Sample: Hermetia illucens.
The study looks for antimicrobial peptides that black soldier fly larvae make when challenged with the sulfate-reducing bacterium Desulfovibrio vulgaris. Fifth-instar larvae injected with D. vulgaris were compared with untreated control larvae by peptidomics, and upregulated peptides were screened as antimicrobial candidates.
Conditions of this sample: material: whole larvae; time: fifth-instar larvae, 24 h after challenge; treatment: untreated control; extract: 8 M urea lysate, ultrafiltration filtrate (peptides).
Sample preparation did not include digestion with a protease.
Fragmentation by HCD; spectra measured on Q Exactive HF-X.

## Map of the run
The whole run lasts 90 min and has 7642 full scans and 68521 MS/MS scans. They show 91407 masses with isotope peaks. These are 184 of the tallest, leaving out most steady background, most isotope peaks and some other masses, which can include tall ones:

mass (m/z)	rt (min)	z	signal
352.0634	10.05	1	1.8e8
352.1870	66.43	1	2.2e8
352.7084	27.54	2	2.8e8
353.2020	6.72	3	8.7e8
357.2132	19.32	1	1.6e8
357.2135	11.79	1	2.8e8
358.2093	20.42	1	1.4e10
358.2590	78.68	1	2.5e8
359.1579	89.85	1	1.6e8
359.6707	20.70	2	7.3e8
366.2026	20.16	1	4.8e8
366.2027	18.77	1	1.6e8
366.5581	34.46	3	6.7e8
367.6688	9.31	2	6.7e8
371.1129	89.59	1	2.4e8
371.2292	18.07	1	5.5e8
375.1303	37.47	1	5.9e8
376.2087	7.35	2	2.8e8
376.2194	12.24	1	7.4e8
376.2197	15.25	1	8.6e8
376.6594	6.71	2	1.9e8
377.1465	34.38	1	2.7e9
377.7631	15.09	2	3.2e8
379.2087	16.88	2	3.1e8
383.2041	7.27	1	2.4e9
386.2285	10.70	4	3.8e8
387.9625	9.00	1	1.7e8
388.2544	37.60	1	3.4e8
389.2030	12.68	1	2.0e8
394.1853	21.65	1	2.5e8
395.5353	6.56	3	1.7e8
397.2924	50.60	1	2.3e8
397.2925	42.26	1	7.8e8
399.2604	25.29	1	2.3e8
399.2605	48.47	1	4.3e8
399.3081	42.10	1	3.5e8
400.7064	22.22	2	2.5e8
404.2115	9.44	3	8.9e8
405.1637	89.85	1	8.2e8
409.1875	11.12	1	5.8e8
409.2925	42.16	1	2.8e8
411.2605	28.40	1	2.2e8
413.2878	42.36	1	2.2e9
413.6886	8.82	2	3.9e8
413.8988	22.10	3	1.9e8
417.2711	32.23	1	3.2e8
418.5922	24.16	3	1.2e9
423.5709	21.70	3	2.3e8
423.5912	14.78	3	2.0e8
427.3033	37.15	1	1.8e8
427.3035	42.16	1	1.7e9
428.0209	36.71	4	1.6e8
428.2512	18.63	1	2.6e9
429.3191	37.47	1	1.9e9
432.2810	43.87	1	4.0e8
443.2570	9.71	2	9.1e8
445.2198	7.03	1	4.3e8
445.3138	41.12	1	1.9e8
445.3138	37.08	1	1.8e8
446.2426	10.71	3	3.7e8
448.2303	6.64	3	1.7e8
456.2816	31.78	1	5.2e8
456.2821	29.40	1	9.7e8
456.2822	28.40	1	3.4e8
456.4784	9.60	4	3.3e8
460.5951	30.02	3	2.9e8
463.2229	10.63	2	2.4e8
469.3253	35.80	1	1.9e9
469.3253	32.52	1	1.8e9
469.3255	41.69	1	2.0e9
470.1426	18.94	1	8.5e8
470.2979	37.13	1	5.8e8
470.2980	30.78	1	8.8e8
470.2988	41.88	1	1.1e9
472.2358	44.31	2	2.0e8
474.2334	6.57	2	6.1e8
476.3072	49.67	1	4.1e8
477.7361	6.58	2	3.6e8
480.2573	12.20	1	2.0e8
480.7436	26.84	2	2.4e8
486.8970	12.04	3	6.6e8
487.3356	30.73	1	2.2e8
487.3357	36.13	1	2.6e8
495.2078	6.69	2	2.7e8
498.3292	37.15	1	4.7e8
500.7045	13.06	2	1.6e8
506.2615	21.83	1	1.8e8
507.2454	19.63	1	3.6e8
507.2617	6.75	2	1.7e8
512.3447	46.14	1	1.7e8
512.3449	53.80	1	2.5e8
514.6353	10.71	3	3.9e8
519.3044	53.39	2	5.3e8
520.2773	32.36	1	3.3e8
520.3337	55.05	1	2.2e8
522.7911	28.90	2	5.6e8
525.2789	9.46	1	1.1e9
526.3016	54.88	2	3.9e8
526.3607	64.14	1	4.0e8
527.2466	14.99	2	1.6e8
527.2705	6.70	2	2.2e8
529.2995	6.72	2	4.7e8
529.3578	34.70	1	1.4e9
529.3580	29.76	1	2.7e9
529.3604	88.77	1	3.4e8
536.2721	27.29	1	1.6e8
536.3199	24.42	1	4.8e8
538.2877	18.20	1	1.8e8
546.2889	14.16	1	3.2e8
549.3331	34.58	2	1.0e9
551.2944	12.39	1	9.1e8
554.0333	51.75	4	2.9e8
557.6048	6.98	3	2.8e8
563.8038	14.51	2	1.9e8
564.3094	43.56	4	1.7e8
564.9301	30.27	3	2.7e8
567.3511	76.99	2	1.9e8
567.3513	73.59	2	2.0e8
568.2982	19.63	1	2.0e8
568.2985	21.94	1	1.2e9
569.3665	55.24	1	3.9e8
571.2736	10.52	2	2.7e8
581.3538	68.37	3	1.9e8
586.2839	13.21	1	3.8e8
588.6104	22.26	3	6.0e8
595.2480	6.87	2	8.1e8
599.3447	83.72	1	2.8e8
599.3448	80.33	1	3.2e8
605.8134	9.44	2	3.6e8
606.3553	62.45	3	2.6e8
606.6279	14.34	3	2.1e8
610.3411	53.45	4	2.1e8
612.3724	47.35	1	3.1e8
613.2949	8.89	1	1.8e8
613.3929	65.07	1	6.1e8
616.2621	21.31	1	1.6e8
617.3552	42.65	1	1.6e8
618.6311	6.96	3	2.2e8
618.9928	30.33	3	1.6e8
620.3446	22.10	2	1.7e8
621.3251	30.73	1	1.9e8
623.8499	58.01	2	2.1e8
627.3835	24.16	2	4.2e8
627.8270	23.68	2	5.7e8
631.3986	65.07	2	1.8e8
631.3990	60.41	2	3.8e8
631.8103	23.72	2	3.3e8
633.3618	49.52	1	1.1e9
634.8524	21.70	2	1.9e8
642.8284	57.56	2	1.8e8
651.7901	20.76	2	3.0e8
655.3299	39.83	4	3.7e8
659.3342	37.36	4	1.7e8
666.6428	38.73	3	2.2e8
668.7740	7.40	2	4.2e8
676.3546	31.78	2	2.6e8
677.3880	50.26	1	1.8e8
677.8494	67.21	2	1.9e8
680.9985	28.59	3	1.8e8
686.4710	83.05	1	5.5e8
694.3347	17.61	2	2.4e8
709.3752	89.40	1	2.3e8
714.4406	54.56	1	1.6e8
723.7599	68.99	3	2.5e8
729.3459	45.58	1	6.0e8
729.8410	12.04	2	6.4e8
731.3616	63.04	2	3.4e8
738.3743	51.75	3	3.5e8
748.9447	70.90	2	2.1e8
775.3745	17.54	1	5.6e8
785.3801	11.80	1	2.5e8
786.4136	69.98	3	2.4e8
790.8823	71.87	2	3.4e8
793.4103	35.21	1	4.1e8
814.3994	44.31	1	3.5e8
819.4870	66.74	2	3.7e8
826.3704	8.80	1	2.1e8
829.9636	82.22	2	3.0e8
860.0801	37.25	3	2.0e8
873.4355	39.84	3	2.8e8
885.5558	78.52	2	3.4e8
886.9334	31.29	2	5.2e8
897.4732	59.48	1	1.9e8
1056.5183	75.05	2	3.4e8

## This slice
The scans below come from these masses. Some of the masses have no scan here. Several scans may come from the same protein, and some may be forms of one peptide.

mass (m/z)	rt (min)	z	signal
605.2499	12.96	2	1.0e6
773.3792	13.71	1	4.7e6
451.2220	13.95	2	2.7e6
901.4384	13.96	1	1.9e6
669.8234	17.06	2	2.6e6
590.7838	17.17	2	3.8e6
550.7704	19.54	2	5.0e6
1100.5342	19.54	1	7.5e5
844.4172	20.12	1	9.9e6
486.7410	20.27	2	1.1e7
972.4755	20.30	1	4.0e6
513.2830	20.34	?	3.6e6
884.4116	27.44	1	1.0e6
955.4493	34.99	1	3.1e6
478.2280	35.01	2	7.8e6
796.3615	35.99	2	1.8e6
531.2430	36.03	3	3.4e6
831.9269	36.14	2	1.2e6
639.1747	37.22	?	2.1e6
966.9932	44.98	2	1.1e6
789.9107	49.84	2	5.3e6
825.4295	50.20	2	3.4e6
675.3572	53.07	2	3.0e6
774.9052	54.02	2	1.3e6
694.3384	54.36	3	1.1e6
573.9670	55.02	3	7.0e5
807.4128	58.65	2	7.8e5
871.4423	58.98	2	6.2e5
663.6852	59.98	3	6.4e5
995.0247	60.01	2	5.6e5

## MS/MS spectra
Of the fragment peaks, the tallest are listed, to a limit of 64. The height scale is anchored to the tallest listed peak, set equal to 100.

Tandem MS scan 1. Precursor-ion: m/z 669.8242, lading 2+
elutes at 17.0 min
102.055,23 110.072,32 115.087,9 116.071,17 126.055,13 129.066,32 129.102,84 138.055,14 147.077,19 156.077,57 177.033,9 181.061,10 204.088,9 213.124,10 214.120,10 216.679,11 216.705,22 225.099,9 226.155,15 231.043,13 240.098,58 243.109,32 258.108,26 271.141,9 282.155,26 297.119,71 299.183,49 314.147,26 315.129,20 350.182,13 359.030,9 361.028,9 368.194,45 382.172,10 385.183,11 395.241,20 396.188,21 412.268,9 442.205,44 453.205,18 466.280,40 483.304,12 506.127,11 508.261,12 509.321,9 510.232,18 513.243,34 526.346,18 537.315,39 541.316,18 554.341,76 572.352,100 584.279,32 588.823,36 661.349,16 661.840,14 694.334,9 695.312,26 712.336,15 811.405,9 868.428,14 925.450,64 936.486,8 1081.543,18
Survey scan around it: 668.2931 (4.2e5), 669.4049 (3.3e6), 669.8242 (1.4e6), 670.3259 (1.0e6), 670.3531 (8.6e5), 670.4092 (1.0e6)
Fragment annotation:
m/z 297.119: b_3-H2O
m/z 925.450: y_11
m/z 240.098: b_2-H2O
m/z 156.077: y_1
m/z 442.205: y_5
m/z 513.243: y_6
m/z 110.072: imm(H)
m/z 243.109: y_2
m/z 584.279: y_7
m/z 129.066: AG internal
m/z 258.108: b_2
m/z 695.312: y_8-NH3
m/z 314.147: y_3
m/z 102.055: a_1
m/z 396.188: b_4-H2O
m/z 315.129: b_3
m/z 510.232: b_6-H2O
m/z 1081.543: y_13
m/z 453.205: b_5-H2O
m/z 712.336: y_8
m/z 868.428: y_10
m/z 385.183: y_4
m/z 214.120: GVG internal
m/z 225.099: y_2-H2O
m/z 694.334: y_8-H2O
m/z 271.141: QAA internal
m/z 811.405: y_9
Ranked matches:
1) EQGVGGVQAAGAASH | 0.99
Source protein: Pupal cuticle protein Edg-78E (HERILL_LOCUS13156, A0A7R8V1D0)

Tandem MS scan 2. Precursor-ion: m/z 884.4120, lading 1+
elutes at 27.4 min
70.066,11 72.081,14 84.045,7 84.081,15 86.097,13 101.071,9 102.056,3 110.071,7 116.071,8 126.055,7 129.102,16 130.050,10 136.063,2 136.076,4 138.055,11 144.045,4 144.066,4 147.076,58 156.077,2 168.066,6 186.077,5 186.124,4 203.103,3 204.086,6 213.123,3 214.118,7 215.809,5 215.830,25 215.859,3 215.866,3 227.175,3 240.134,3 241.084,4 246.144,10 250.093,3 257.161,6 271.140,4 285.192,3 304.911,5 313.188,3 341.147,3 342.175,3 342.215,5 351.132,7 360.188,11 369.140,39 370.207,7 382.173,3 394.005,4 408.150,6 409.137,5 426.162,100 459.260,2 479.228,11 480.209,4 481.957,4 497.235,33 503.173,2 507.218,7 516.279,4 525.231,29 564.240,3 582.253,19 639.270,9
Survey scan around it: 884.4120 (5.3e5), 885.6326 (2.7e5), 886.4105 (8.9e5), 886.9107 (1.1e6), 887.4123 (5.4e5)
Fragment annotation:
m/z 426.162: b_4
m/z 147.076: y_1
m/z 369.140: b_3
m/z 497.235: a_5
m/z 525.231: b_5
m/z 582.253: b_6
m/z 72.081: imm(V)
m/z 360.188: y_4
m/z 246.144: y_2
m/z 639.270: b_7
m/z 101.071: imm(Q)
m/z 507.218: b_5-H2O
m/z 214.118: GVG internal
m/z 84.045: a_1
m/z 408.150: b_4-H2O
m/z 409.137: b_4-NH3
m/z 271.140: GVGG internal
m/z 241.084: b_2
m/z 516.279: y_6
m/z 564.240: b_6-H2O
m/z 342.175: y_4-H2O
m/z 313.188: VGGV internal
m/z 102.056: imm(E)
m/z 341.147: a_3
m/z 459.260: y_5
Ranked matches:
1) (-17.03)-QEQGVGGVQ | 0.99
Source protein: Pupal cuticle protein Edg-78E (HERILL_LOCUS13156, A0A7R8V1D0)

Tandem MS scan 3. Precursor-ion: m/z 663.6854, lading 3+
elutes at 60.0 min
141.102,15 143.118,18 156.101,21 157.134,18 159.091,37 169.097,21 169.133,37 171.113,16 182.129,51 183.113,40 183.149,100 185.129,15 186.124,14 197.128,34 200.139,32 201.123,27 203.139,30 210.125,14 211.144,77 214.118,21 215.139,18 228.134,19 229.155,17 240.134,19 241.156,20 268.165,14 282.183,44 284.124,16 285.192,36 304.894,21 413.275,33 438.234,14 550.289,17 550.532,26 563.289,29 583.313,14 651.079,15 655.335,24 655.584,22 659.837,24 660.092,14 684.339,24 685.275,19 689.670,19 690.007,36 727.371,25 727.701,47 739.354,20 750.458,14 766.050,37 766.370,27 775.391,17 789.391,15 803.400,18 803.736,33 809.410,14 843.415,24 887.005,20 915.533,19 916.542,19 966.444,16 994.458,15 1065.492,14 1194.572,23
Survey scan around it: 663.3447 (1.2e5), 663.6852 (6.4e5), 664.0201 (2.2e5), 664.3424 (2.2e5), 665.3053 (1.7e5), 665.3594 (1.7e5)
Fragment annotation:
m/z 413.275: y_4
m/z 203.139: y_2
m/z 214.118: b_3
m/z 739.354: b_17^2
m/z 185.129: y_2-H2O
m/z 186.124: a_3
m/z 583.313: b_7
Ranked matches:
1) VGGVQAAGAASHTSPEGVPIAL | 0.90
Source protein: Pupal cuticle protein Edg-78E (HERILL_LOCUS13156, A0A7R8V1D0)

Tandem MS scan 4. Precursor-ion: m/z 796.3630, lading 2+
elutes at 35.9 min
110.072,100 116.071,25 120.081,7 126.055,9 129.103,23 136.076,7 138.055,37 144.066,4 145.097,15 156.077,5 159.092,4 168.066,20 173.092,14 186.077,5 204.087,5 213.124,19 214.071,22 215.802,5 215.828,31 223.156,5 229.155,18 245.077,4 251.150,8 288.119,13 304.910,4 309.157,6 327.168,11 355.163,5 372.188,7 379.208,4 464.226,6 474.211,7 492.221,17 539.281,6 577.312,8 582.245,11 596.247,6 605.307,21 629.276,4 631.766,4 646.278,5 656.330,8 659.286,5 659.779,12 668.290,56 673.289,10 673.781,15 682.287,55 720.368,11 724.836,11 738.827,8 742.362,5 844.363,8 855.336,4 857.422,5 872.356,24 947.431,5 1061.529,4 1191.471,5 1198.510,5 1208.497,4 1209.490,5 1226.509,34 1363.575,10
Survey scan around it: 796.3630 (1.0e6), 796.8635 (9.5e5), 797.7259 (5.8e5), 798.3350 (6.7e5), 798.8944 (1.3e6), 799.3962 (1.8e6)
Fragment annotation:
m/z 110.072: imm(H)
m/z 682.287: b_13^2
m/z 1226.509: b_12
m/z 116.071: y_1
m/z 872.356: b_8
m/z 605.307: y_6-H2O
m/z 229.155: y_2
m/z 492.221: PEGAH internal
m/z 145.097: a_2
m/z 673.781: b_13-NH3^2
m/z 173.092: b_2
m/z 288.119: b_3
m/z 720.368: y_7
m/z 1363.575: b_13
m/z 673.289: b_13-H2O^2
m/z 738.827: b_14^2
m/z 844.363: a_8
m/z 251.150: HL internal
m/z 120.081: imm(F)
m/z 1209.490: b_12-NH3
m/z 1198.510: a_12
m/z 857.422: y_8
m/z 355.163: PEGA internal
m/z 223.156: HL-CO internal
m/z 245.077: DE internal
m/z 855.336: b_8-NH3
m/z 1061.529: y_10
m/z 379.208: GAHL internal
m/z 1208.497: b_12-H2O
Ranked matches:
1) TADENGFHPEGAHLP | 0.99
Source protein: Pupal cuticle protein Edg-78E (HERILL_LOCUS13156, A0A7R8V1D0)

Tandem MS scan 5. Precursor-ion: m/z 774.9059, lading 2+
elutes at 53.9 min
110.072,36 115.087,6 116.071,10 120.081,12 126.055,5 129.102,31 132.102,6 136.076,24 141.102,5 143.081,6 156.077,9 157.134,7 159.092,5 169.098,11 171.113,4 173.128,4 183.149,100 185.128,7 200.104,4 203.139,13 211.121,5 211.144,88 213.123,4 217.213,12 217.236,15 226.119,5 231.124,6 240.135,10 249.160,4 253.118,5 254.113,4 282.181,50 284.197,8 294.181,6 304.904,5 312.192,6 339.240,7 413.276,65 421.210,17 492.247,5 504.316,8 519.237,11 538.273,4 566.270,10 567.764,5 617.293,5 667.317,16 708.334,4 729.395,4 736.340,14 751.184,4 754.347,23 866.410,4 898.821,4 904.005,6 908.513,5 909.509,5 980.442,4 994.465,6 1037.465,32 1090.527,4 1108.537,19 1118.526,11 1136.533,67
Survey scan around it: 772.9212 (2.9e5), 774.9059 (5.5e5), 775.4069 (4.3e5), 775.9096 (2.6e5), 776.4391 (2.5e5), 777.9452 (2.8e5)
Compared with scan 3, the neutral mass is about 440.24 Da lighter. Shared peaks include scan 3's y_2 and y_4. Shifted by that mass, divided by the ion's charge: scan 3's b_7 to 143.081 (b_2 here), b_17^2 to 519.237 (b_12^2 here).
Fragment annotation:
m/z 1136.533: b_13
m/z 413.276: y_4
m/z 282.181: PIA internal
m/z 110.072: imm(H)
m/z 1037.465: b_12
m/z 754.347: b_9
m/z 1108.537: a_13
m/z 667.317: b_8
m/z 736.340: b_9-H2O
m/z 203.139: y_2
m/z 519.237: b_12^2
m/z 1118.526: b_13-H2O
m/z 566.270: b_7
m/z 185.128: y_2-H2O
m/z 143.081: b_2
m/z 115.087: a_2
m/z 132.102: y_1
m/z 617.293: b_14^2
m/z 538.273: a_7
m/z 200.104: b_3
m/z 980.442: b_11
Ranked matches:
1) AAGAASHTSPEGVPIAL | 0.99
Source protein: Pupal cuticle protein Edg-78E (HERILL_LOCUS13156, A0A7R8V1D0)

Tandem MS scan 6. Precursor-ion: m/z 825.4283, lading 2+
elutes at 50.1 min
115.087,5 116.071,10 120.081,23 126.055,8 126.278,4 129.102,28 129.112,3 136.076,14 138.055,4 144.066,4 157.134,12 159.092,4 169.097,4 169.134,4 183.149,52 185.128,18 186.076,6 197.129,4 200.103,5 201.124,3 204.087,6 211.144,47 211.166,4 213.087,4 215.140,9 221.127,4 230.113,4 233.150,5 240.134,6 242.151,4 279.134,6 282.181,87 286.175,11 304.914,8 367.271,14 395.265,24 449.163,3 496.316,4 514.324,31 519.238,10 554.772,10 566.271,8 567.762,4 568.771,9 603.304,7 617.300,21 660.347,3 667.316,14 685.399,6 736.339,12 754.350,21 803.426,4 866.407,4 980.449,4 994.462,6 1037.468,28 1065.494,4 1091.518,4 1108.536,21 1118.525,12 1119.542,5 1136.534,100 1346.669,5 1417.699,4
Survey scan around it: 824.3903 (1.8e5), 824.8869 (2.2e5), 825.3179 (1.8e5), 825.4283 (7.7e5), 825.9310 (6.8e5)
Relative to scan 5, the neutral mass is about 101.04 Da heavier. The peaks in common include scan 5's b_7, b_8, b_9, b_11, b_12, b_12^2, b_13 and b_14^2. Moved by the same mass: scan 5's y_1 to 233.150 (y_2 here), y_4 to 514.324 (y_5 here).
Fragment annotation:
m/z 1136.534: b_13
m/z 282.181: PIA internal
m/z 514.324: y_5
m/z 1037.468: b_12
m/z 395.265: PIAL internal
m/z 754.350: b_9
m/z 1108.536: a_13
m/z 617.300: b_14^2
m/z 667.316: b_8
m/z 1118.525: b_13-H2O
m/z 736.339: b_9-H2O
m/z 286.175: y_3-H2O
m/z 519.238: b_12^2
m/z 568.771: b_13^2
m/z 215.140: y_2-H2O
m/z 566.271: b_7
m/z 115.087: a_2
m/z 233.150: y_2
m/z 1346.669: b_15
m/z 200.103: b_3
m/z 496.316: y_5-H2O
m/z 980.449: b_11
m/z 230.113: AAS internal
m/z 1417.699: b_16
Ranked matches:
1) AAGAASHTSPEGVPIALT | 0.99
Source protein: Pupal cuticle protein Edg-78E (HERILL_LOCUS13156, A0A7R8V1D0)

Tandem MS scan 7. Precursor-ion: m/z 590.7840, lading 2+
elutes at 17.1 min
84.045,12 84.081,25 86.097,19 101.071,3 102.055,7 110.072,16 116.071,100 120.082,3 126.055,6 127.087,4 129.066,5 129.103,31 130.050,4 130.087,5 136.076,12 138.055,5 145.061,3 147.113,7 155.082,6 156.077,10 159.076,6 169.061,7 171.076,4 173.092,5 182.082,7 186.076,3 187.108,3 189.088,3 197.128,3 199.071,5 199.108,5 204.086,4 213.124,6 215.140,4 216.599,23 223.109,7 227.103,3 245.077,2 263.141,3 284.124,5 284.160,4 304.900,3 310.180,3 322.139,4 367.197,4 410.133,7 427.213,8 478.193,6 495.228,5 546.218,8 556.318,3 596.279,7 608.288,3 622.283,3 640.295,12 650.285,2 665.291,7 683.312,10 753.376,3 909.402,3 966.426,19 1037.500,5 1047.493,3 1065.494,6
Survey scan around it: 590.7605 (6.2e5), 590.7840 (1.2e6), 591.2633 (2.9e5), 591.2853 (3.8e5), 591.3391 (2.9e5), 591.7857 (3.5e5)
Fragment annotation:
m/z 116.071: y_1
m/z 966.426: b_11
m/z 110.072: imm(H)
m/z 84.045: imm(E-H2O)
m/z 683.312: b_8
m/z 665.291: b_8-H2O
m/z 102.055: imm(E)
m/z 596.279: b_7
m/z 1065.494: b_12
m/z 129.066: b_2
m/z 495.228: b_6
m/z 284.124: PEG internal
m/z 1037.500: a_12
m/z 215.140: y_2
m/z 101.071: a_2
m/z 197.128: y_2-H2O
m/z 909.402: b_10
m/z 1047.493: b_12-H2O
Ranked matches:
1) AGAASHTSPEGVP | 0.98
Source protein: Pupal cuticle protein Edg-78E (HERILL_LOCUS13156, A0A7R8V1D0)

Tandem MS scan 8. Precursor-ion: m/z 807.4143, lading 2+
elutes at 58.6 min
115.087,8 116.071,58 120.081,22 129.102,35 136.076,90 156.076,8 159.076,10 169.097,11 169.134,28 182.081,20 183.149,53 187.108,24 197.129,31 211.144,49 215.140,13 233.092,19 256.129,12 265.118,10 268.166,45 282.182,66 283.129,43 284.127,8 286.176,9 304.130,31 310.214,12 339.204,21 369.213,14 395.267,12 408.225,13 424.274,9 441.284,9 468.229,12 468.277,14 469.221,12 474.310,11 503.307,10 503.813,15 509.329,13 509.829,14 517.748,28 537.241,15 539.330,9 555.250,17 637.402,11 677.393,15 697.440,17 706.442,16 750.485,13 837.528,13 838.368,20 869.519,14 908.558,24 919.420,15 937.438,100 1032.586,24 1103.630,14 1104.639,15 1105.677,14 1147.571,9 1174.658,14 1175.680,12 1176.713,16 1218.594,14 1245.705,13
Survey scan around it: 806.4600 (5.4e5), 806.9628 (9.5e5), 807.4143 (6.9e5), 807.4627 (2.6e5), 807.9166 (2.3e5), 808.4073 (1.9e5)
Fragment annotation:
m/z 937.438: b_10
m/z 136.076: imm(Y)
m/z 282.182: PIA internal
m/z 268.166: ALT-H2O internal
m/z 283.129: y_2
m/z 517.748: b_11^2
m/z 838.368: b_9
m/z 182.081: y_1
m/z 555.250: b_6
m/z 919.420: b_10-H2O
m/z 677.393: y_6
m/z 537.241: b_6-H2O
m/z 469.221: b_10^2
m/z 395.267: PIAL internal
m/z 310.214: VPI internal
m/z 265.118: y_2-H2O
m/z 286.176: ALT internal
m/z 1147.571: b_12
m/z 115.087: a_2
m/z 284.127: PEG internal
Ranked matches:
1) AASHTSPEGVPIALTY | 0.99
Source protein: Pupal cuticle protein Edg-78E (HERILL_LOCUS13156, A0A7R8V1D0)
Looks chimeric with: TAPVAAAYTAPVAARLA, charge 2, m/z 807.46; its peaks: b_4 369.213, y_7 697.440, y_9 869.519, y_10 1032.586, y_12 1174.658

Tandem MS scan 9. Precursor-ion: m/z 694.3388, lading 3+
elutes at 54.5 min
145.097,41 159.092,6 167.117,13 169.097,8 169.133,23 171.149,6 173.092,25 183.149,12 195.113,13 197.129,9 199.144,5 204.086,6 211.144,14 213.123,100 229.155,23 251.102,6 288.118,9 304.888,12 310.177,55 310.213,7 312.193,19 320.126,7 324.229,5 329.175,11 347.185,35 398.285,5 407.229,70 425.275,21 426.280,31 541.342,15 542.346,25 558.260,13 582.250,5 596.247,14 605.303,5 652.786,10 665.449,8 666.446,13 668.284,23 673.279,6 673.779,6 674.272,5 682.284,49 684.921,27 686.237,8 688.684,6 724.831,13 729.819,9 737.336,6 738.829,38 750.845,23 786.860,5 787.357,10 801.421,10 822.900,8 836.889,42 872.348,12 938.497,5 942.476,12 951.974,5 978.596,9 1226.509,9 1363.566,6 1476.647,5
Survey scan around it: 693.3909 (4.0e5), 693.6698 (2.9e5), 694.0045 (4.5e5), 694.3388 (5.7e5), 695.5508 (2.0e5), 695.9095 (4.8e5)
Relative to scan 4, this peptide measures about 489.28 Da heavier. Shared peaks include scan 4's b_2, b_3, b_8, b_12, b_13, b_13^2 and b_14^2.
Fragment annotation:
m/z 682.284: b_13^2
m/z 836.889: b_16^2
m/z 145.097: a_2
m/z 738.829: b_14^2
m/z 173.092: b_2
m/z 312.193: y_3
m/z 872.348: b_8
m/z 787.357: b_15^2
m/z 197.129: y_2-H2O
m/z 288.118: b_3
m/z 729.819: b_14-H2O^2
m/z 1226.509: b_12
m/z 310.213: LPV internal
m/z 673.779: b_13-NH3^2
m/z 673.279: b_13-H2O^2
m/z 1363.566: b_13
m/z 605.303: PEGAHL internal
m/z 1476.647: b_14
Ranked matches:
1) TADENGFHPEGAHLPVPPPV | 0.90
Source protein: Pupal cuticle protein Edg-78E (HERILL_LOCUS13156, A0A7R8V1D0)

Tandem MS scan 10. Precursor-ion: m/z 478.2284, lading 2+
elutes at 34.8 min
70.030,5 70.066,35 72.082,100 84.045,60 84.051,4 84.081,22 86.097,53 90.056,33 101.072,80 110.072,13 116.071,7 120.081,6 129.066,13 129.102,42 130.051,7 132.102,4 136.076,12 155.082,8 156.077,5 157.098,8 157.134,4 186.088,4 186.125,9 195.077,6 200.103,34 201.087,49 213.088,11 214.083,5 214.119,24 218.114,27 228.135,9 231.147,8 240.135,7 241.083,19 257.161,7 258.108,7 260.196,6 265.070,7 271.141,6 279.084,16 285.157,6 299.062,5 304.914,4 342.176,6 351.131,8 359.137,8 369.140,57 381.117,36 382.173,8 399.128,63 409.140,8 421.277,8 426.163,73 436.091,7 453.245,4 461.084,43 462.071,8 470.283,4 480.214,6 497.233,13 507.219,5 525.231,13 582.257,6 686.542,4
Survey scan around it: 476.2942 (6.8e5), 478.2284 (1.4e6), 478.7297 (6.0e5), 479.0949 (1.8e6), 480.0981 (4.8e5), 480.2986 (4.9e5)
Compared with scan 2, the neutral mass is about 71.04 Da heavier. The peaks in common include scan 2's b_2, b_3, b_4, b_5 and b_6. Shifted by that mass: that scan's y_1 to 218.114 (y_2 here).
Fragment annotation:
m/z 72.082: imm(V)
m/z 101.072: imm(Q)
m/z 426.163: b_4
m/z 84.045: a_1
m/z 369.140: b_3
m/z 201.087: y_2-NH3
m/z 200.103: y_2-H2O
m/z 90.056: y_1
m/z 218.114: y_2
m/z 214.119: GVG internal
m/z 241.083: b_2
m/z 497.233: a_5
m/z 525.231: b_5
m/z 213.088: a_2
m/z 351.131: b_3-H2O
m/z 409.140: b_4-NH3
m/z 582.257: b_6
m/z 285.157: QGV internal
m/z 271.141: GVGG internal
m/z 342.176: QGVG internal
m/z 507.219: b_5-H2O
Ranked matches:
1) (-17.03)-QEQGVGGVQA | 0.99
Source protein: Pupal cuticle protein Edg-78E (HERILL_LOCUS13156, A0A7R8V1D0)

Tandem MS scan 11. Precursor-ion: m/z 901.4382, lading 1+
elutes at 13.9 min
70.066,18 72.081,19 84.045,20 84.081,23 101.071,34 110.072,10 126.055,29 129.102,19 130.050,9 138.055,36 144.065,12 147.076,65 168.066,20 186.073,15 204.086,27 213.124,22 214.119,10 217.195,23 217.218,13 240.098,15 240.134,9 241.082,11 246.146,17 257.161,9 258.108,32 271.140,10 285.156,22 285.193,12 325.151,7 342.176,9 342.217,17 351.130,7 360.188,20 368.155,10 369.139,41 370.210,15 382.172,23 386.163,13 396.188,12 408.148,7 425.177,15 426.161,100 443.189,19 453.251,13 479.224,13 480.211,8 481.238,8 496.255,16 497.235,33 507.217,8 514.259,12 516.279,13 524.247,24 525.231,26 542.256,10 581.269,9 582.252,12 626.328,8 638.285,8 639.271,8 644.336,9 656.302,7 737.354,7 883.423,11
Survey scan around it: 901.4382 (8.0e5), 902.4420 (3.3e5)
Compared with scan 2, the neutral mass is about 17.03 Da heavier. Recurring here: scan 2's y_1, y_2, y_4 and y_6. Shifted by that mass: that scan's b_2 to 258.108, b_3 to 386.163, b_4 to 443.189, b_5 to 542.256, b_7 to 656.302.
Fragment annotation:
m/z 426.161: b_4-NH3
m/z 147.076: y_1
m/z 101.071: a_1
m/z 258.108: b_2
m/z 525.231: b_5-NH3
m/z 524.247: b_5-H2O
m/z 285.156: y_3-H2O
m/z 360.188: y_4
m/z 84.045: imm(E-H2O)
m/z 72.081: imm(V)
m/z 443.189: b_4
m/z 246.146: y_2
m/z 425.177: b_4-H2O
m/z 516.279: y_6
m/z 386.163: b_3
m/z 582.252: b_6-NH3
m/z 514.259: a_5
m/z 883.423: prec-H2O
m/z 542.256: b_5
m/z 271.140: GVGG internal
m/z 214.119: GVG internal
m/z 342.176: y_4-H2O
m/z 581.269: b_6-H2O
m/z 644.336: y_7
m/z 638.285: b_7-H2O
m/z 639.271: b_7-NH3
m/z 656.302: b_7
m/z 737.354: b_8-H2O
Ranked matches:
1) QEQGVGGVQ | 0.99
Source protein: Pupal cuticle protein Edg-78E (HERILL_LOCUS13156, A0A7R8V1D0)

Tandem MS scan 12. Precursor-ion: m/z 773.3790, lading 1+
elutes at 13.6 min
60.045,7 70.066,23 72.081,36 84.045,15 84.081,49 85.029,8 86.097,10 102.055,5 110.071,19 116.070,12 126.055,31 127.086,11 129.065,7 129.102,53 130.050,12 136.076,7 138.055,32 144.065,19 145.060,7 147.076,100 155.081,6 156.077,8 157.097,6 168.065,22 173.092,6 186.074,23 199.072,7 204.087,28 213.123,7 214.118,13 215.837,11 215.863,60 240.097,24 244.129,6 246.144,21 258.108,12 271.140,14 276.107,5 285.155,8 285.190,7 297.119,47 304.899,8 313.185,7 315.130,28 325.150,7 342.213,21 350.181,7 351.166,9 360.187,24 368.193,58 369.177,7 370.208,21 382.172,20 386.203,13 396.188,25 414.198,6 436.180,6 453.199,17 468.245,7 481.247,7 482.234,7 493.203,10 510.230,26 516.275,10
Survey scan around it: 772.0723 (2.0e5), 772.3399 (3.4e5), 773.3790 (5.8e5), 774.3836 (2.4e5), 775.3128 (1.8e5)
Relative to scan 11, this peptide measures about 128.06 Da lighter. The peaks in common include that scan's y_1, y_2, y_4 and y_6. Moved by the same mass: that scan's b_3 to 258.108 (b_2 here), b_4 to 315.130 (b_3 here), b_5 to 414.198 (b_4 here).
Fragment annotation:
m/z 147.076: y_1
m/z 72.081: imm(V)
m/z 315.130: b_3
m/z 510.230: b_6-H2O
m/z 396.188: b_4-H2O
m/z 360.187: y_4
m/z 246.144: y_2
m/z 84.045: imm(E-H2O)
m/z 271.140: GVGG internal
m/z 214.118: GVG internal
m/z 386.203: a_4
m/z 258.108: b_2
m/z 516.275: y_6
m/z 285.155: y_3-H2O
m/z 313.185: VGGV internal
m/z 129.065: y_1-H2O
m/z 414.198: b_4
m/z 102.055: a_1
Ranked matches:
1) EQGVGGVQ | 0.99
Source protein: Pupal cuticle protein Edg-78E (HERILL_LOCUS13156, A0A7R8V1D0)

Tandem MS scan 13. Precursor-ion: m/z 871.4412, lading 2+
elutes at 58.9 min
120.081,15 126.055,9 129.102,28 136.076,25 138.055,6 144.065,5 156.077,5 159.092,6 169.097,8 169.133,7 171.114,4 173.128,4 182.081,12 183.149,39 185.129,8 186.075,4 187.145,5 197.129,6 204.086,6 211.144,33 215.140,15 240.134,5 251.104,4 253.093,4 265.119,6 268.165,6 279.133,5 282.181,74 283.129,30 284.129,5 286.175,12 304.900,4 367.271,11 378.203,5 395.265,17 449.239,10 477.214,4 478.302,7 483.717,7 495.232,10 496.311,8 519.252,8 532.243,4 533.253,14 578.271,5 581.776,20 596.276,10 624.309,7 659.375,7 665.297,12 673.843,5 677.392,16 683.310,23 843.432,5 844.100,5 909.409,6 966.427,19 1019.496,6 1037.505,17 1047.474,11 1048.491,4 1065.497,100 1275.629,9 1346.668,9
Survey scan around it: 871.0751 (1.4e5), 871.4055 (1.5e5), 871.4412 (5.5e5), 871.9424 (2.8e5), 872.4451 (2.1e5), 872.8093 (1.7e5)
Compared with scan 8, the neutral mass is about 128.05 Da heavier. Recurring here: that scan's y_1, y_2 and y_6. Shifted by that mass, divided by the ion's charge: that scan's b_6 to 683.310 (b_8 here), b_9 to 966.427 (b_11 here), b_10 to 1065.497 (b_12 here), b_10^2 to 533.253 (b_12^2 here), b_11^2 to 581.776 (b_13^2 here).
Fragment annotation:
m/z 1065.497: b_12
m/z 282.181: PIA internal
m/z 183.149: PI-CO internal
m/z 211.144: PI internal
m/z 283.129: y_2
m/z 136.076: imm(Y)
m/z 683.310: b_8
m/z 581.776: b_13^2
m/z 966.427: b_11
m/z 395.265: PIAL internal
m/z 1037.505: a_12
m/z 677.392: y_6
m/z 215.140: LT internal
m/z 533.253: b_12^2
m/z 182.081: y_1
m/z 286.175: ALT internal
m/z 665.297: b_8-H2O
m/z 1047.474: b_12-H2O
m/z 449.239: y_4-H2O
m/z 495.232: b_6
m/z 596.276: b_7
m/z 1346.668: b_15
m/z 1275.629: b_14
m/z 185.129: IA internal
m/z 496.311: PIALT internal
m/z 483.717: b_11^2
m/z 169.133: VP-CO internal
m/z 659.375: y_6-H2O
m/z 909.409: b_10
m/z 268.165: ALT-H2O internal
m/z 265.119: y_2-H2O
m/z 197.129: VP internal
m/z 187.145: LT-CO internal
m/z 578.271: b_7-H2O
m/z 378.203: y_3-H2O
m/z 673.843: b_15^2
m/z 477.214: b_6-H2O
Ranked matches:
1) AGAASHTSPEGVPIALTY | 0.99
Source protein: Pupal cuticle protein Edg-78E (HERILL_LOCUS13156, A0A7R8V1D0)

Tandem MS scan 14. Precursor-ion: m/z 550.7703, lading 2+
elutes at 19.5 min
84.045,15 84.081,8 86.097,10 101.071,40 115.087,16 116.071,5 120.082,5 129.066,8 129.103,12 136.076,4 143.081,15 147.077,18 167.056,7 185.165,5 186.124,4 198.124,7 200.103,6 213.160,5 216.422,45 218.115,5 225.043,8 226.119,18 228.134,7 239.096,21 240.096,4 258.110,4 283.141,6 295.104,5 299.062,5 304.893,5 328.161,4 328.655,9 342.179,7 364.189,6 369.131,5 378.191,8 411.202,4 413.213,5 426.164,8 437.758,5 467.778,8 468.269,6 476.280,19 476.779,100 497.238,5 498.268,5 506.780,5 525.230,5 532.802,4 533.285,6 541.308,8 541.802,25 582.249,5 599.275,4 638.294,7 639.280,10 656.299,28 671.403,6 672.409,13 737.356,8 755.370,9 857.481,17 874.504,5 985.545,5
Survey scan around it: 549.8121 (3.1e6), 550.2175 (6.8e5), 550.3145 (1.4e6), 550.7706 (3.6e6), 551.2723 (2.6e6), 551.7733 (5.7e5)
Fragment annotation:
m/z 101.071: a_1
m/z 656.299: b_7
m/z 147.077: y_2
m/z 84.045: imm(E-H2O)
m/z 639.280: b_7-NH3
m/z 755.370: b_8
m/z 426.164: b_4-NH3
m/z 737.356: b_8-H2O
m/z 129.066: y_2-H2O
m/z 342.179: QGVG internal
m/z 638.294: b_7-H2O
m/z 200.103: y_3-H2O
m/z 218.115: y_3
m/z 582.249: b_6-NH3
m/z 525.230: b_5-NH3
m/z 328.161: y_4-H2O
m/z 258.110: b_2
m/z 599.275: b_6
m/z 240.096: b_2-H2O
Ranked matches:
1) QEQGVGGVQAAG | 0.99
Source protein: Pupal cuticle protein Edg-78E (HERILL_LOCUS13156, A0A7R8V1D0)

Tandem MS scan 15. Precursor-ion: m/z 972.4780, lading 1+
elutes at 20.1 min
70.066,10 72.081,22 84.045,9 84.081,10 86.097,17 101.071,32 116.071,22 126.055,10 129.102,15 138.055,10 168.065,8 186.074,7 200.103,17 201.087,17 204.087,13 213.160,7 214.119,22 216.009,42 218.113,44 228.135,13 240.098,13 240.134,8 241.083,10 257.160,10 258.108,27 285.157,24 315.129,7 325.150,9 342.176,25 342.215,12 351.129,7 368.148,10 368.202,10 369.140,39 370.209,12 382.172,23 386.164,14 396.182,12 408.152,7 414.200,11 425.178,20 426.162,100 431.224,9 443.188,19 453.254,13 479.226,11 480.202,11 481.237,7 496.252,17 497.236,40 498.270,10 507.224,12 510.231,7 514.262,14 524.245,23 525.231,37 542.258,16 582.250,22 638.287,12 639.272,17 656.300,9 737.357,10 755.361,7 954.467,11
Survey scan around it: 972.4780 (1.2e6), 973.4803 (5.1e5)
Compared with scan 10, this peptide measures about 17.03 Da heavier. The peaks in common include that scan's y_2. Shifted by that mass: scan 10's b_2 to 258.108, b_3 to 386.164, b_4 to 443.188, b_5 to 542.258.
Fragment annotation:
m/z 218.113: y_2
m/z 525.231: b_5-NH3
m/z 101.071: a_1
m/z 258.108: b_2
m/z 342.176: QGVG internal
m/z 285.157: QGV internal
m/z 524.245: b_5-H2O
m/z 582.250: b_6-NH3
m/z 72.081: imm(V)
m/z 214.119: GVG internal
m/z 443.188: b_4
m/z 200.103: y_2-H2O
m/z 639.272: b_7-NH3
m/z 542.258: b_5
m/z 514.262: a_5
m/z 386.164: b_3
m/z 638.287: b_7-H2O
m/z 954.467: prec-H2O
m/z 414.200: y_5-NH3
m/z 737.357: b_8-H2O
m/z 656.300: b_7
m/z 431.224: y_5
m/z 84.045: imm(E-H2O)
m/z 755.361: b_8
m/z 315.129: EQG internal
Ranked matches:
1) QEQGVGGVQA | 0.99
Source protein: Pupal cuticle protein Edg-78E (HERILL_LOCUS13156, A0A7R8V1D0)

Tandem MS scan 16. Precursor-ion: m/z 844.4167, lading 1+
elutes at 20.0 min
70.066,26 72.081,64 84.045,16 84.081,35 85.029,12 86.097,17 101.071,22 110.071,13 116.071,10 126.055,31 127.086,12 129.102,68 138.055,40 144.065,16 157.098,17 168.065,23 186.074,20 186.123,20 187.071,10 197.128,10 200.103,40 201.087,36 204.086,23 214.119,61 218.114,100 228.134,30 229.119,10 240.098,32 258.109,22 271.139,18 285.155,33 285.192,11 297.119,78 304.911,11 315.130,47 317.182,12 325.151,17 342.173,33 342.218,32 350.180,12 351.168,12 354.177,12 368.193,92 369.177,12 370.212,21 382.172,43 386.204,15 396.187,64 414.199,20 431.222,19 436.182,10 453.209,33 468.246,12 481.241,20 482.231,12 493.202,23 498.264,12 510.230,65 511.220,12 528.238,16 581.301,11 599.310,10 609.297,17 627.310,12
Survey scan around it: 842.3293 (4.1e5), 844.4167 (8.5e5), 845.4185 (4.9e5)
Against scan 12, the neutral mass is about 71.04 Da heavier. The peaks in common include scan 12's b_2, b_3 and b_4. Moved by the same mass: that scan's y_1 to 218.114 (y_2 here), y_2 to 317.182 (y_3 here), y_4 to 431.222 (y_5 here).
Fragment annotation:
m/z 218.114: y_2
m/z 510.230: b_6-H2O
m/z 72.081: imm(V)
m/z 396.187: b_4-H2O
m/z 214.119: GVG internal
m/z 315.130: b_3
m/z 200.103: y_2-H2O
m/z 453.209: b_5-H2O
m/z 285.155: QGV internal
m/z 258.109: b_2
m/z 101.071: imm(Q)
m/z 414.199: b_4
m/z 431.222: y_5
m/z 271.139: GVGG internal
m/z 609.297: b_7-H2O
m/z 84.045: imm(E-H2O)
m/z 528.238: b_6
m/z 386.204: a_4
m/z 627.310: b_7
m/z 511.220: b_6-NH3
m/z 317.182: y_3
Ranked matches:
1) EQGVGGVQA | 0.99
Source protein: Pupal cuticle protein Edg-78E (HERILL_LOCUS13156, A0A7R8V1D0)

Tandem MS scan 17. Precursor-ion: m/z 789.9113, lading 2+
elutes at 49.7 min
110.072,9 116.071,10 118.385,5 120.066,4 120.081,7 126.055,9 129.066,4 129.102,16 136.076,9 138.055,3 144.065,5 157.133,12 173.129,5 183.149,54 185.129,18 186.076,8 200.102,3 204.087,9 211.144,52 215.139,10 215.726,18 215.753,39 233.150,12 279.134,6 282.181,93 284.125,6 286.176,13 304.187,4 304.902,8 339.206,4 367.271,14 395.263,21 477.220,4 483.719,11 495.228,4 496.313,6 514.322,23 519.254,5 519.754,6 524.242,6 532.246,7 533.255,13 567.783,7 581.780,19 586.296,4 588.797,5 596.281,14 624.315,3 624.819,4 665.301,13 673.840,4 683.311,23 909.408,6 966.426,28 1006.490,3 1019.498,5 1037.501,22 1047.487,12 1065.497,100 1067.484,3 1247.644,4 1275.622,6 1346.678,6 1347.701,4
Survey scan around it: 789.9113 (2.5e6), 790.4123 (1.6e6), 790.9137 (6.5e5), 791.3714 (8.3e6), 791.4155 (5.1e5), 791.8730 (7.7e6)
Against scan 6, the neutral mass is about 71.03 Da lighter. The peaks in common include that scan's y_2 and y_5. Shifted by that mass: scan 6's b_3 to 129.066 (b_2 here), b_7 to 495.228 (b_6 here), b_8 to 596.281 (b_7 here), b_9 to 683.311 (b_8 here), b_11 to 909.408 (b_10 here).
Fragment annotation:
m/z 1065.497: b_12
m/z 282.181: PIA internal
m/z 183.149: PI-CO internal
m/z 211.144: PI internal
m/z 966.426: b_11
m/z 683.311: b_8
m/z 514.322: y_5
m/z 1037.501: a_12
m/z 395.263: PIAL internal
m/z 581.780: b_13^2
m/z 185.129: IA internal
m/z 596.281: b_7
m/z 533.255: b_12^2
m/z 665.301: b_8-H2O
m/z 286.176: y_3-H2O
m/z 157.133: IA-CO internal
m/z 1047.487: b_12-H2O
m/z 233.150: y_2
m/z 483.719: b_11^2
m/z 215.139: y_2-H2O
m/z 110.072: imm(H)
m/z 909.408: b_10
m/z 1275.622: b_14
m/z 524.242: b_12-H2O^2
m/z 1346.678: b_15
m/z 496.313: y_5-H2O
m/z 284.125: PEG internal
m/z 304.187: y_3
m/z 673.840: b_15^2
m/z 129.066: b_2
m/z 120.066: y_1
m/z 1247.644: a_14
m/z 495.228: b_6
m/z 477.220: b_6-H2O
m/z 200.102: b_3
Ranked matches:
1) AGAASHTSPEGVPIALT | 0.99
Source protein: Pupal cuticle protein Edg-78E (HERILL_LOCUS13156, A0A7R8V1D0)

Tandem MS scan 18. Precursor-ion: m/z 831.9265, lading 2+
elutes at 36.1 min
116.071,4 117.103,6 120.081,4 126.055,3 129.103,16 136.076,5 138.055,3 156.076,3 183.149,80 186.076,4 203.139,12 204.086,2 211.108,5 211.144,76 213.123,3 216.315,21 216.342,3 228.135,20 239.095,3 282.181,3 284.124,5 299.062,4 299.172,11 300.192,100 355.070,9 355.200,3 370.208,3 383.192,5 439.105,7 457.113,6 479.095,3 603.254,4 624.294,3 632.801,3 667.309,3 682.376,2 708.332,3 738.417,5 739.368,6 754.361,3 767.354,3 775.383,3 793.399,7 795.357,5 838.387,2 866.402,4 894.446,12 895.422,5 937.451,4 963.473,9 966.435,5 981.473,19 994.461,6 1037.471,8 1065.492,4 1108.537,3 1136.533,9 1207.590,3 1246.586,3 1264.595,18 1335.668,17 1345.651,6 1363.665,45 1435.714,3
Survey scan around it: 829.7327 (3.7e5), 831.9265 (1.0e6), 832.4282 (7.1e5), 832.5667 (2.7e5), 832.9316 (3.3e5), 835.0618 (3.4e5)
Fragment annotation:
m/z 300.192: y_3
m/z 183.149: PI-CO internal
m/z 211.144: PI internal
m/z 1363.665: b_15
m/z 228.135: b_2
m/z 981.473: b_11
m/z 1264.595: b_14
m/z 1335.668: a_15
m/z 894.446: b_10
m/z 203.139: y_2
m/z 299.172: b_3
m/z 963.473: b_11-H2O
m/z 793.399: b_9
m/z 1345.651: b_15-H2O
m/z 211.108: b_2-NH3
m/z 383.192: PEGV internal
m/z 284.124: PEG internal
m/z 370.208: b_4
m/z 1435.714: y_16
m/z 1246.586: b_14-H2O
m/z 632.801: b_14^2
m/z 1207.590: b_13
m/z 775.383: b_9-H2O
m/z 624.294: b_14-NH3^2
m/z 282.181: y_3-H2O
m/z 682.376: y_7
Ranked matches:
1) VQAAGAASHTSPEGVPIA | 0.99
Source protein: Pupal cuticle protein Edg-78E (HERILL_LOCUS13156, A0A7R8V1D0)

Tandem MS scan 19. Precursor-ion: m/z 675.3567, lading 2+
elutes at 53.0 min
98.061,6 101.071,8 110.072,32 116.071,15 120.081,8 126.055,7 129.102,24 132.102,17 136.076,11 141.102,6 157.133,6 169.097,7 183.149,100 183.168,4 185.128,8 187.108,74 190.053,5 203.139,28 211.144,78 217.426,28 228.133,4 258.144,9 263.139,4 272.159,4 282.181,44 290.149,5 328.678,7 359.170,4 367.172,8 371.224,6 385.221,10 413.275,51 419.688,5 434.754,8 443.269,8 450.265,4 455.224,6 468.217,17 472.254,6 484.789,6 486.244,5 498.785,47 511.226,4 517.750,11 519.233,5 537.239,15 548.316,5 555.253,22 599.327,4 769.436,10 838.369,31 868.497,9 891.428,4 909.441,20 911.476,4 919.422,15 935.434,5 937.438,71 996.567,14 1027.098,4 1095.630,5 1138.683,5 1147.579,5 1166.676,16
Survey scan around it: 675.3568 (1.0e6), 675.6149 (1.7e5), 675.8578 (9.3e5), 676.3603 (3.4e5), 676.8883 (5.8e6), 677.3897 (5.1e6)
Compared with scan 5, this peptide measures about 199.10 Da lighter. Recurring here: scan 5's y_1, y_2 and y_4. Moved by the same mass, divided by the ion's charge: that scan's b_7 to 367.172 (b_4 here), b_8 to 468.217 (b_5 here), b_9 to 555.253 (b_6 here), b_12 to 838.369 (b_9 here), b_12^2 to 419.688 (b_9^2 here).
Fragment annotation:
m/z 937.438: b_10
m/z 413.275: y_4
m/z 282.181: PIA internal
m/z 110.072: imm(H)
m/z 838.369: b_9
m/z 203.139: y_2
m/z 555.253: b_6
m/z 909.441: a_10
m/z 132.102: y_1
m/z 468.217: b_5
m/z 537.239: b_6-H2O
m/z 919.422: b_10-H2O
m/z 517.750: b_11^2
m/z 367.172: b_4
m/z 185.128: y_2-H2O
m/z 1147.579: b_12
m/z 419.688: b_9^2
Ranked matches:
1) AASHTSPEGVPIAL | 0.99
Source protein: Pupal cuticle protein Edg-78E (HERILL_LOCUS13156, A0A7R8V1D0)

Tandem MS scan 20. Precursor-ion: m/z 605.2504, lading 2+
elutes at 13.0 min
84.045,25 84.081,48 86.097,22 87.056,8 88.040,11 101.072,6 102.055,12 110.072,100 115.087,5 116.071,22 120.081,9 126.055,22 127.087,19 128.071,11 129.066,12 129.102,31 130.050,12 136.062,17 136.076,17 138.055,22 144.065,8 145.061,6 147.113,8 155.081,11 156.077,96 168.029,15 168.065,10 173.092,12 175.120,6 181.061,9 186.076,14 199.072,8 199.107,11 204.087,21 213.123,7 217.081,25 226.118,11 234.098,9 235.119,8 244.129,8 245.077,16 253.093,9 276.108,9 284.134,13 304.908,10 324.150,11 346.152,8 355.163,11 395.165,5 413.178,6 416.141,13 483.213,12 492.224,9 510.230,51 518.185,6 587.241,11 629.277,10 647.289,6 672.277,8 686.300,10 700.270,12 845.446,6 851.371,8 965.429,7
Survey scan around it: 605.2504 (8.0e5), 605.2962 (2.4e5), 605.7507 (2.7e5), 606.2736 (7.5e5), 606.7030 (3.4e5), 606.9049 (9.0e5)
Fragment annotation:
m/z 110.072: imm(H)
m/z 156.077: y_1
m/z 510.230: y_5
m/z 84.045: imm(E-H2O)
m/z 217.081: a_2
m/z 245.077: b_2
m/z 416.141: b_4
m/z 284.134: y_3
m/z 700.270: b_6
m/z 483.213: y_9^2
m/z 102.055: imm(E)
m/z 129.066: GA internal
m/z 88.040: a_1
m/z 355.163: PEGA internal
m/z 324.150: y_6^2
m/z 629.277: y_6-H2O
m/z 492.224: y_5-H2O
m/z 120.081: imm(F)
m/z 87.056: imm(N)
m/z 851.371: y_8
m/z 672.277: a_6
m/z 235.119: HP internal
m/z 965.429: y_9
m/z 101.072: GA-CO internal
m/z 413.178: y_4
m/z 647.289: y_6
m/z 395.165: y_4-H2O
Ranked matches:
1) DENGFHPEGAH | 0.99
Source protein: Pupal cuticle protein Edg-78E (HERILL_LOCUS13156, A0A7R8V1D0)

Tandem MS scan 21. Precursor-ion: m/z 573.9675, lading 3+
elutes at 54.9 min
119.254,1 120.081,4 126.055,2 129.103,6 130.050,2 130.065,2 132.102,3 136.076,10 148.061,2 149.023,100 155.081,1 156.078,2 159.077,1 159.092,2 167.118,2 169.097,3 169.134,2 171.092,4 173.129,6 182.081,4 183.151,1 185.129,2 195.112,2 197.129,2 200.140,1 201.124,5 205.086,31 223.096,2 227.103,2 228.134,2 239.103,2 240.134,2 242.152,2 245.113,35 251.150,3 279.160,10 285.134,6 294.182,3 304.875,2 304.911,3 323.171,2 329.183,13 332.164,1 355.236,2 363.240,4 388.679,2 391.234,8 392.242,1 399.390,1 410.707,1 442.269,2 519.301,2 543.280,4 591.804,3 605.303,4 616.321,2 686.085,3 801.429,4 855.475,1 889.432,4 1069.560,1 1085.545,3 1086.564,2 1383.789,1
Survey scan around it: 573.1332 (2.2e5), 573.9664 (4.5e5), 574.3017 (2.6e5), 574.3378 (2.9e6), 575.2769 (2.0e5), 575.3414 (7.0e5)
Fragment annotation:
m/z 245.113: y_2
m/z 285.134: b_2
m/z 543.280: b_10^2
m/z 889.432: b_8
m/z 120.081: imm(F)
m/z 1085.545: b_10
m/z 591.804: b_11^2
m/z 130.050: y_1-H2O
m/z 227.103: y_2-H2O
m/z 148.061: y_1
m/z 388.679: b_7^2
Ranked matches:
1) FHPEGAHLPVPPPVPE | 0.90
Source protein: Pupal cuticle protein Edg-78E (HERILL_LOCUS13156, A0A7R8V1D0)

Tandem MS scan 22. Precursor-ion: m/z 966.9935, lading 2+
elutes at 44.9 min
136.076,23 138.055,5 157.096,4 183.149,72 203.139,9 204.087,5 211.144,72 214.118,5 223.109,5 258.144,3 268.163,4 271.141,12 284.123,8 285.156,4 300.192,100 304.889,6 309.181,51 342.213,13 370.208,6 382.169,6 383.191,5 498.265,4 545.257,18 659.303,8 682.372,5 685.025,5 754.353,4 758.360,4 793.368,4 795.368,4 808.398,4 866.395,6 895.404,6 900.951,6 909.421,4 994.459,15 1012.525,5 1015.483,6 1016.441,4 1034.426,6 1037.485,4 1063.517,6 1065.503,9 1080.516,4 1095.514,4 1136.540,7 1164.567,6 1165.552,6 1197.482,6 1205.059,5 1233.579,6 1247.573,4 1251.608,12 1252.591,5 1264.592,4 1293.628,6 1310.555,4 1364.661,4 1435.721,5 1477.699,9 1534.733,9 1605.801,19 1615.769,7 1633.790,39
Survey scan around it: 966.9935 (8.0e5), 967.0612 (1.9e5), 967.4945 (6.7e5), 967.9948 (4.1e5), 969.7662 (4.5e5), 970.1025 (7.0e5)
Compared with scan 18, the neutral mass is about 270.13 Da heavier. Shared peaks include that scan's y_2, y_3, y_7 and y_16. Moved by the same mass: scan 18's b_2 to 498.265 (b_6 here), b_9 to 1063.517 (b_13 here), b_10 to 1164.567 (b_14 here), b_11 to 1251.608 (b_15 here), b_13 to 1477.699 (b_17 here).
Fragment annotation:
m/z 300.192: y_3
m/z 1633.790: b_19
m/z 1605.801: a_19
m/z 342.213: a_5
m/z 271.141: b_4
m/z 1251.608: b_15
m/z 1534.733: b_18
m/z 1477.699: b_17
m/z 203.139: y_2
m/z 284.123: PEG internal
m/z 1615.769: b_19-H2O
m/z 1233.579: b_15-H2O
m/z 1293.628: y_14
m/z 1164.567: b_14
m/z 1063.517: b_13
m/z 370.208: b_5
m/z 214.118: b_3
m/z 383.191: PEGV internal
m/z 682.372: y_7
m/z 1435.721: y_16
m/z 808.398: b_19-H2O^2
m/z 157.096: b_2
m/z 1364.661: y_15
m/z 285.156: GVQ internal
m/z 498.265: b_6
Ranked matches:
1) GVGGVQAAGAASHTSPEGVPIA | 0.99
Source protein: Pupal cuticle protein Edg-78E (HERILL_LOCUS13156, A0A7R8V1D0)

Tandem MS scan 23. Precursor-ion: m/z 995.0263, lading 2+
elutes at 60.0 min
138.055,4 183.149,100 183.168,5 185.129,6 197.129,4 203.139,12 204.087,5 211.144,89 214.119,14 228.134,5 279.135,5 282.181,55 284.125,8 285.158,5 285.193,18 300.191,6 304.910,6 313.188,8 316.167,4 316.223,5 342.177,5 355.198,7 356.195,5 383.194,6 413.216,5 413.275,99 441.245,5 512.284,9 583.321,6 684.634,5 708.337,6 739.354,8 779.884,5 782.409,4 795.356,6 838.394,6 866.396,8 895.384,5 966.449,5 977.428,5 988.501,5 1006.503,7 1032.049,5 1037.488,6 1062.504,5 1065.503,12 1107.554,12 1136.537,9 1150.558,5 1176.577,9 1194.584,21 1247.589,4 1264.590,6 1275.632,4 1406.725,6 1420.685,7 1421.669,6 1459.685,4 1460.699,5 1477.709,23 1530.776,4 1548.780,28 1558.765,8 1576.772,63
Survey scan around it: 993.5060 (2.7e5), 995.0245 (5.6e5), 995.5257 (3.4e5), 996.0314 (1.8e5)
Same neutral mass as scan 3, at another charge and at about the same time. Shared peaks include that scan's b_3, b_7, b_17^2, y_2 and y_4.
Fragment annotation:
m/z 183.149: PI-CO internal
m/z 413.275: y_4
m/z 211.144: PI internal
m/z 1576.772: b_18
m/z 282.181: PIA internal
m/z 1548.780: a_18
m/z 1477.709: b_17
m/z 1194.584: b_14
m/z 285.193: a_4
m/z 214.119: b_3
m/z 1107.554: b_13
m/z 203.139: y_2
m/z 1176.577: b_14-H2O
m/z 512.284: b_6
m/z 739.354: b_17^2
m/z 1558.765: b_18-H2O
m/z 284.125: PEG internal
m/z 313.188: b_4
m/z 1420.685: b_16
m/z 1006.503: b_12
m/z 583.321: b_7
m/z 1406.725: y_15
m/z 383.194: PEGV internal
m/z 185.129: y_2-H2O
m/z 356.195: GVQA internal
m/z 342.177: GGVQ internal
m/z 285.158: GVQ internal
m/z 228.134: VQ internal
m/z 779.884: b_18-H2O^2
m/z 1460.699: b_17-H2O isotope
m/z 441.245: b_5
m/z 316.223: y_3
m/z 988.501: b_12-H2O
m/z 782.409: b_10
m/z 197.129: VP internal
m/z 1530.776: y_17-H2O
m/z 1459.685: b_17-H2O
Ranked matches:
1) VGGVQAAGAASHTSPEGVPIAL | 0.99
Source protein: Pupal cuticle protein Edg-78E (HERILL_LOCUS13156, A0A7R8V1D0)

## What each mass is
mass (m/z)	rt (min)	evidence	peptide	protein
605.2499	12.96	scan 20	DENGFHPEGAH	Pupal cuticle protein Edg-78E (A0A7R8V1D0)
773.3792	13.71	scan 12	EQGVGGVQ	Pupal cuticle protein Edg-78E (A0A7R8V1D0)
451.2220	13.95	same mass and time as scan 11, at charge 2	QEQGVGGVQ	Pupal cuticle protein Edg-78E (A0A7R8V1D0)
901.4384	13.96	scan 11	QEQGVGGVQ	Pupal cuticle protein Edg-78E (A0A7R8V1D0)
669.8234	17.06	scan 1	EQGVGGVQAAGAASH	Pupal cuticle protein Edg-78E (A0A7R8V1D0)
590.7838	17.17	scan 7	AGAASHTSPEGVP	Pupal cuticle protein Edg-78E (A0A7R8V1D0)
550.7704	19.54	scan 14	QEQGVGGVQAAG	Pupal cuticle protein Edg-78E (A0A7R8V1D0)
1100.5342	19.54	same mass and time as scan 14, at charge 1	QEQGVGGVQAAG	Pupal cuticle protein Edg-78E (A0A7R8V1D0)
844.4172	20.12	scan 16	EQGVGGVQA	Pupal cuticle protein Edg-78E (A0A7R8V1D0)
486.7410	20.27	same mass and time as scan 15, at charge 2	QEQGVGGVQA	Pupal cuticle protein Edg-78E (A0A7R8V1D0)
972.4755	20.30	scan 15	QEQGVGGVQA	Pupal cuticle protein Edg-78E (A0A7R8V1D0)
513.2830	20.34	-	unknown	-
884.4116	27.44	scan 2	(-17.03)-QEQGVGGVQ	Pupal cuticle protein Edg-78E (A0A7R8V1D0)
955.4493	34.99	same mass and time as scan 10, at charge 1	(-17.03)-QEQGVGGVQA	Pupal cuticle protein Edg-78E (A0A7R8V1D0)
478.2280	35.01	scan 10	(-17.03)-QEQGVGGVQA	Pupal cuticle protein Edg-78E (A0A7R8V1D0)
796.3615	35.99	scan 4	TADENGFHPEGAHLP	Pupal cuticle protein Edg-78E (A0A7R8V1D0)
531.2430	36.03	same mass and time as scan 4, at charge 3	TADENGFHPEGAHLP	Pupal cuticle protein Edg-78E (A0A7R8V1D0)
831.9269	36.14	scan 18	VQAAGAASHTSPEGVPIA	Pupal cuticle protein Edg-78E (A0A7R8V1D0)
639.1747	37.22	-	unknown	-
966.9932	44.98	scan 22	GVGGVQAAGAASHTSPEGVPIA	Pupal cuticle protein Edg-78E (A0A7R8V1D0)
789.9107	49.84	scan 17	AGAASHTSPEGVPIALT	Pupal cuticle protein Edg-78E (A0A7R8V1D0)
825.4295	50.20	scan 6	AAGAASHTSPEGVPIALT	Pupal cuticle protein Edg-78E (A0A7R8V1D0)
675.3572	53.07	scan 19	AASHTSPEGVPIAL	Pupal cuticle protein Edg-78E (A0A7R8V1D0)
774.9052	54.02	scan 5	AAGAASHTSPEGVPIAL	Pupal cuticle protein Edg-78E (A0A7R8V1D0)
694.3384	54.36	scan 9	TADENGFHPEGAHLPVPPPV	Pupal cuticle protein Edg-78E (A0A7R8V1D0)
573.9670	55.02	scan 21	FHPEGAHLPVPPPVPE	Pupal cuticle protein Edg-78E (A0A7R8V1D0)
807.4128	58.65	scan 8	AASHTSPEGVPIALTY	Pupal cuticle protein Edg-78E (A0A7R8V1D0)
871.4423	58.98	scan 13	AGAASHTSPEGVPIALTY	Pupal cuticle protein Edg-78E (A0A7R8V1D0)
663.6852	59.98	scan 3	VGGVQAAGAASHTSPEGVPIAL	Pupal cuticle protein Edg-78E (A0A7R8V1D0)
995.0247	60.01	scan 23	VGGVQAAGAASHTSPEGVPIAL	Pupal cuticle protein Edg-78E (A0A7R8V1D0)

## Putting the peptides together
- Scans 1, 2, 3, 4, 5, 6, 7, 8, 9, 10, 11, 12, 13, 14, 15, 16, 17, 18, 19, 20, 21, 22 and 23: 20 peptides of Pupal cuticle protein Edg-78E (HERILL_LOCUS13156, A0A7R8V1D0). These scans cover residues 57-106 of its 131 residues.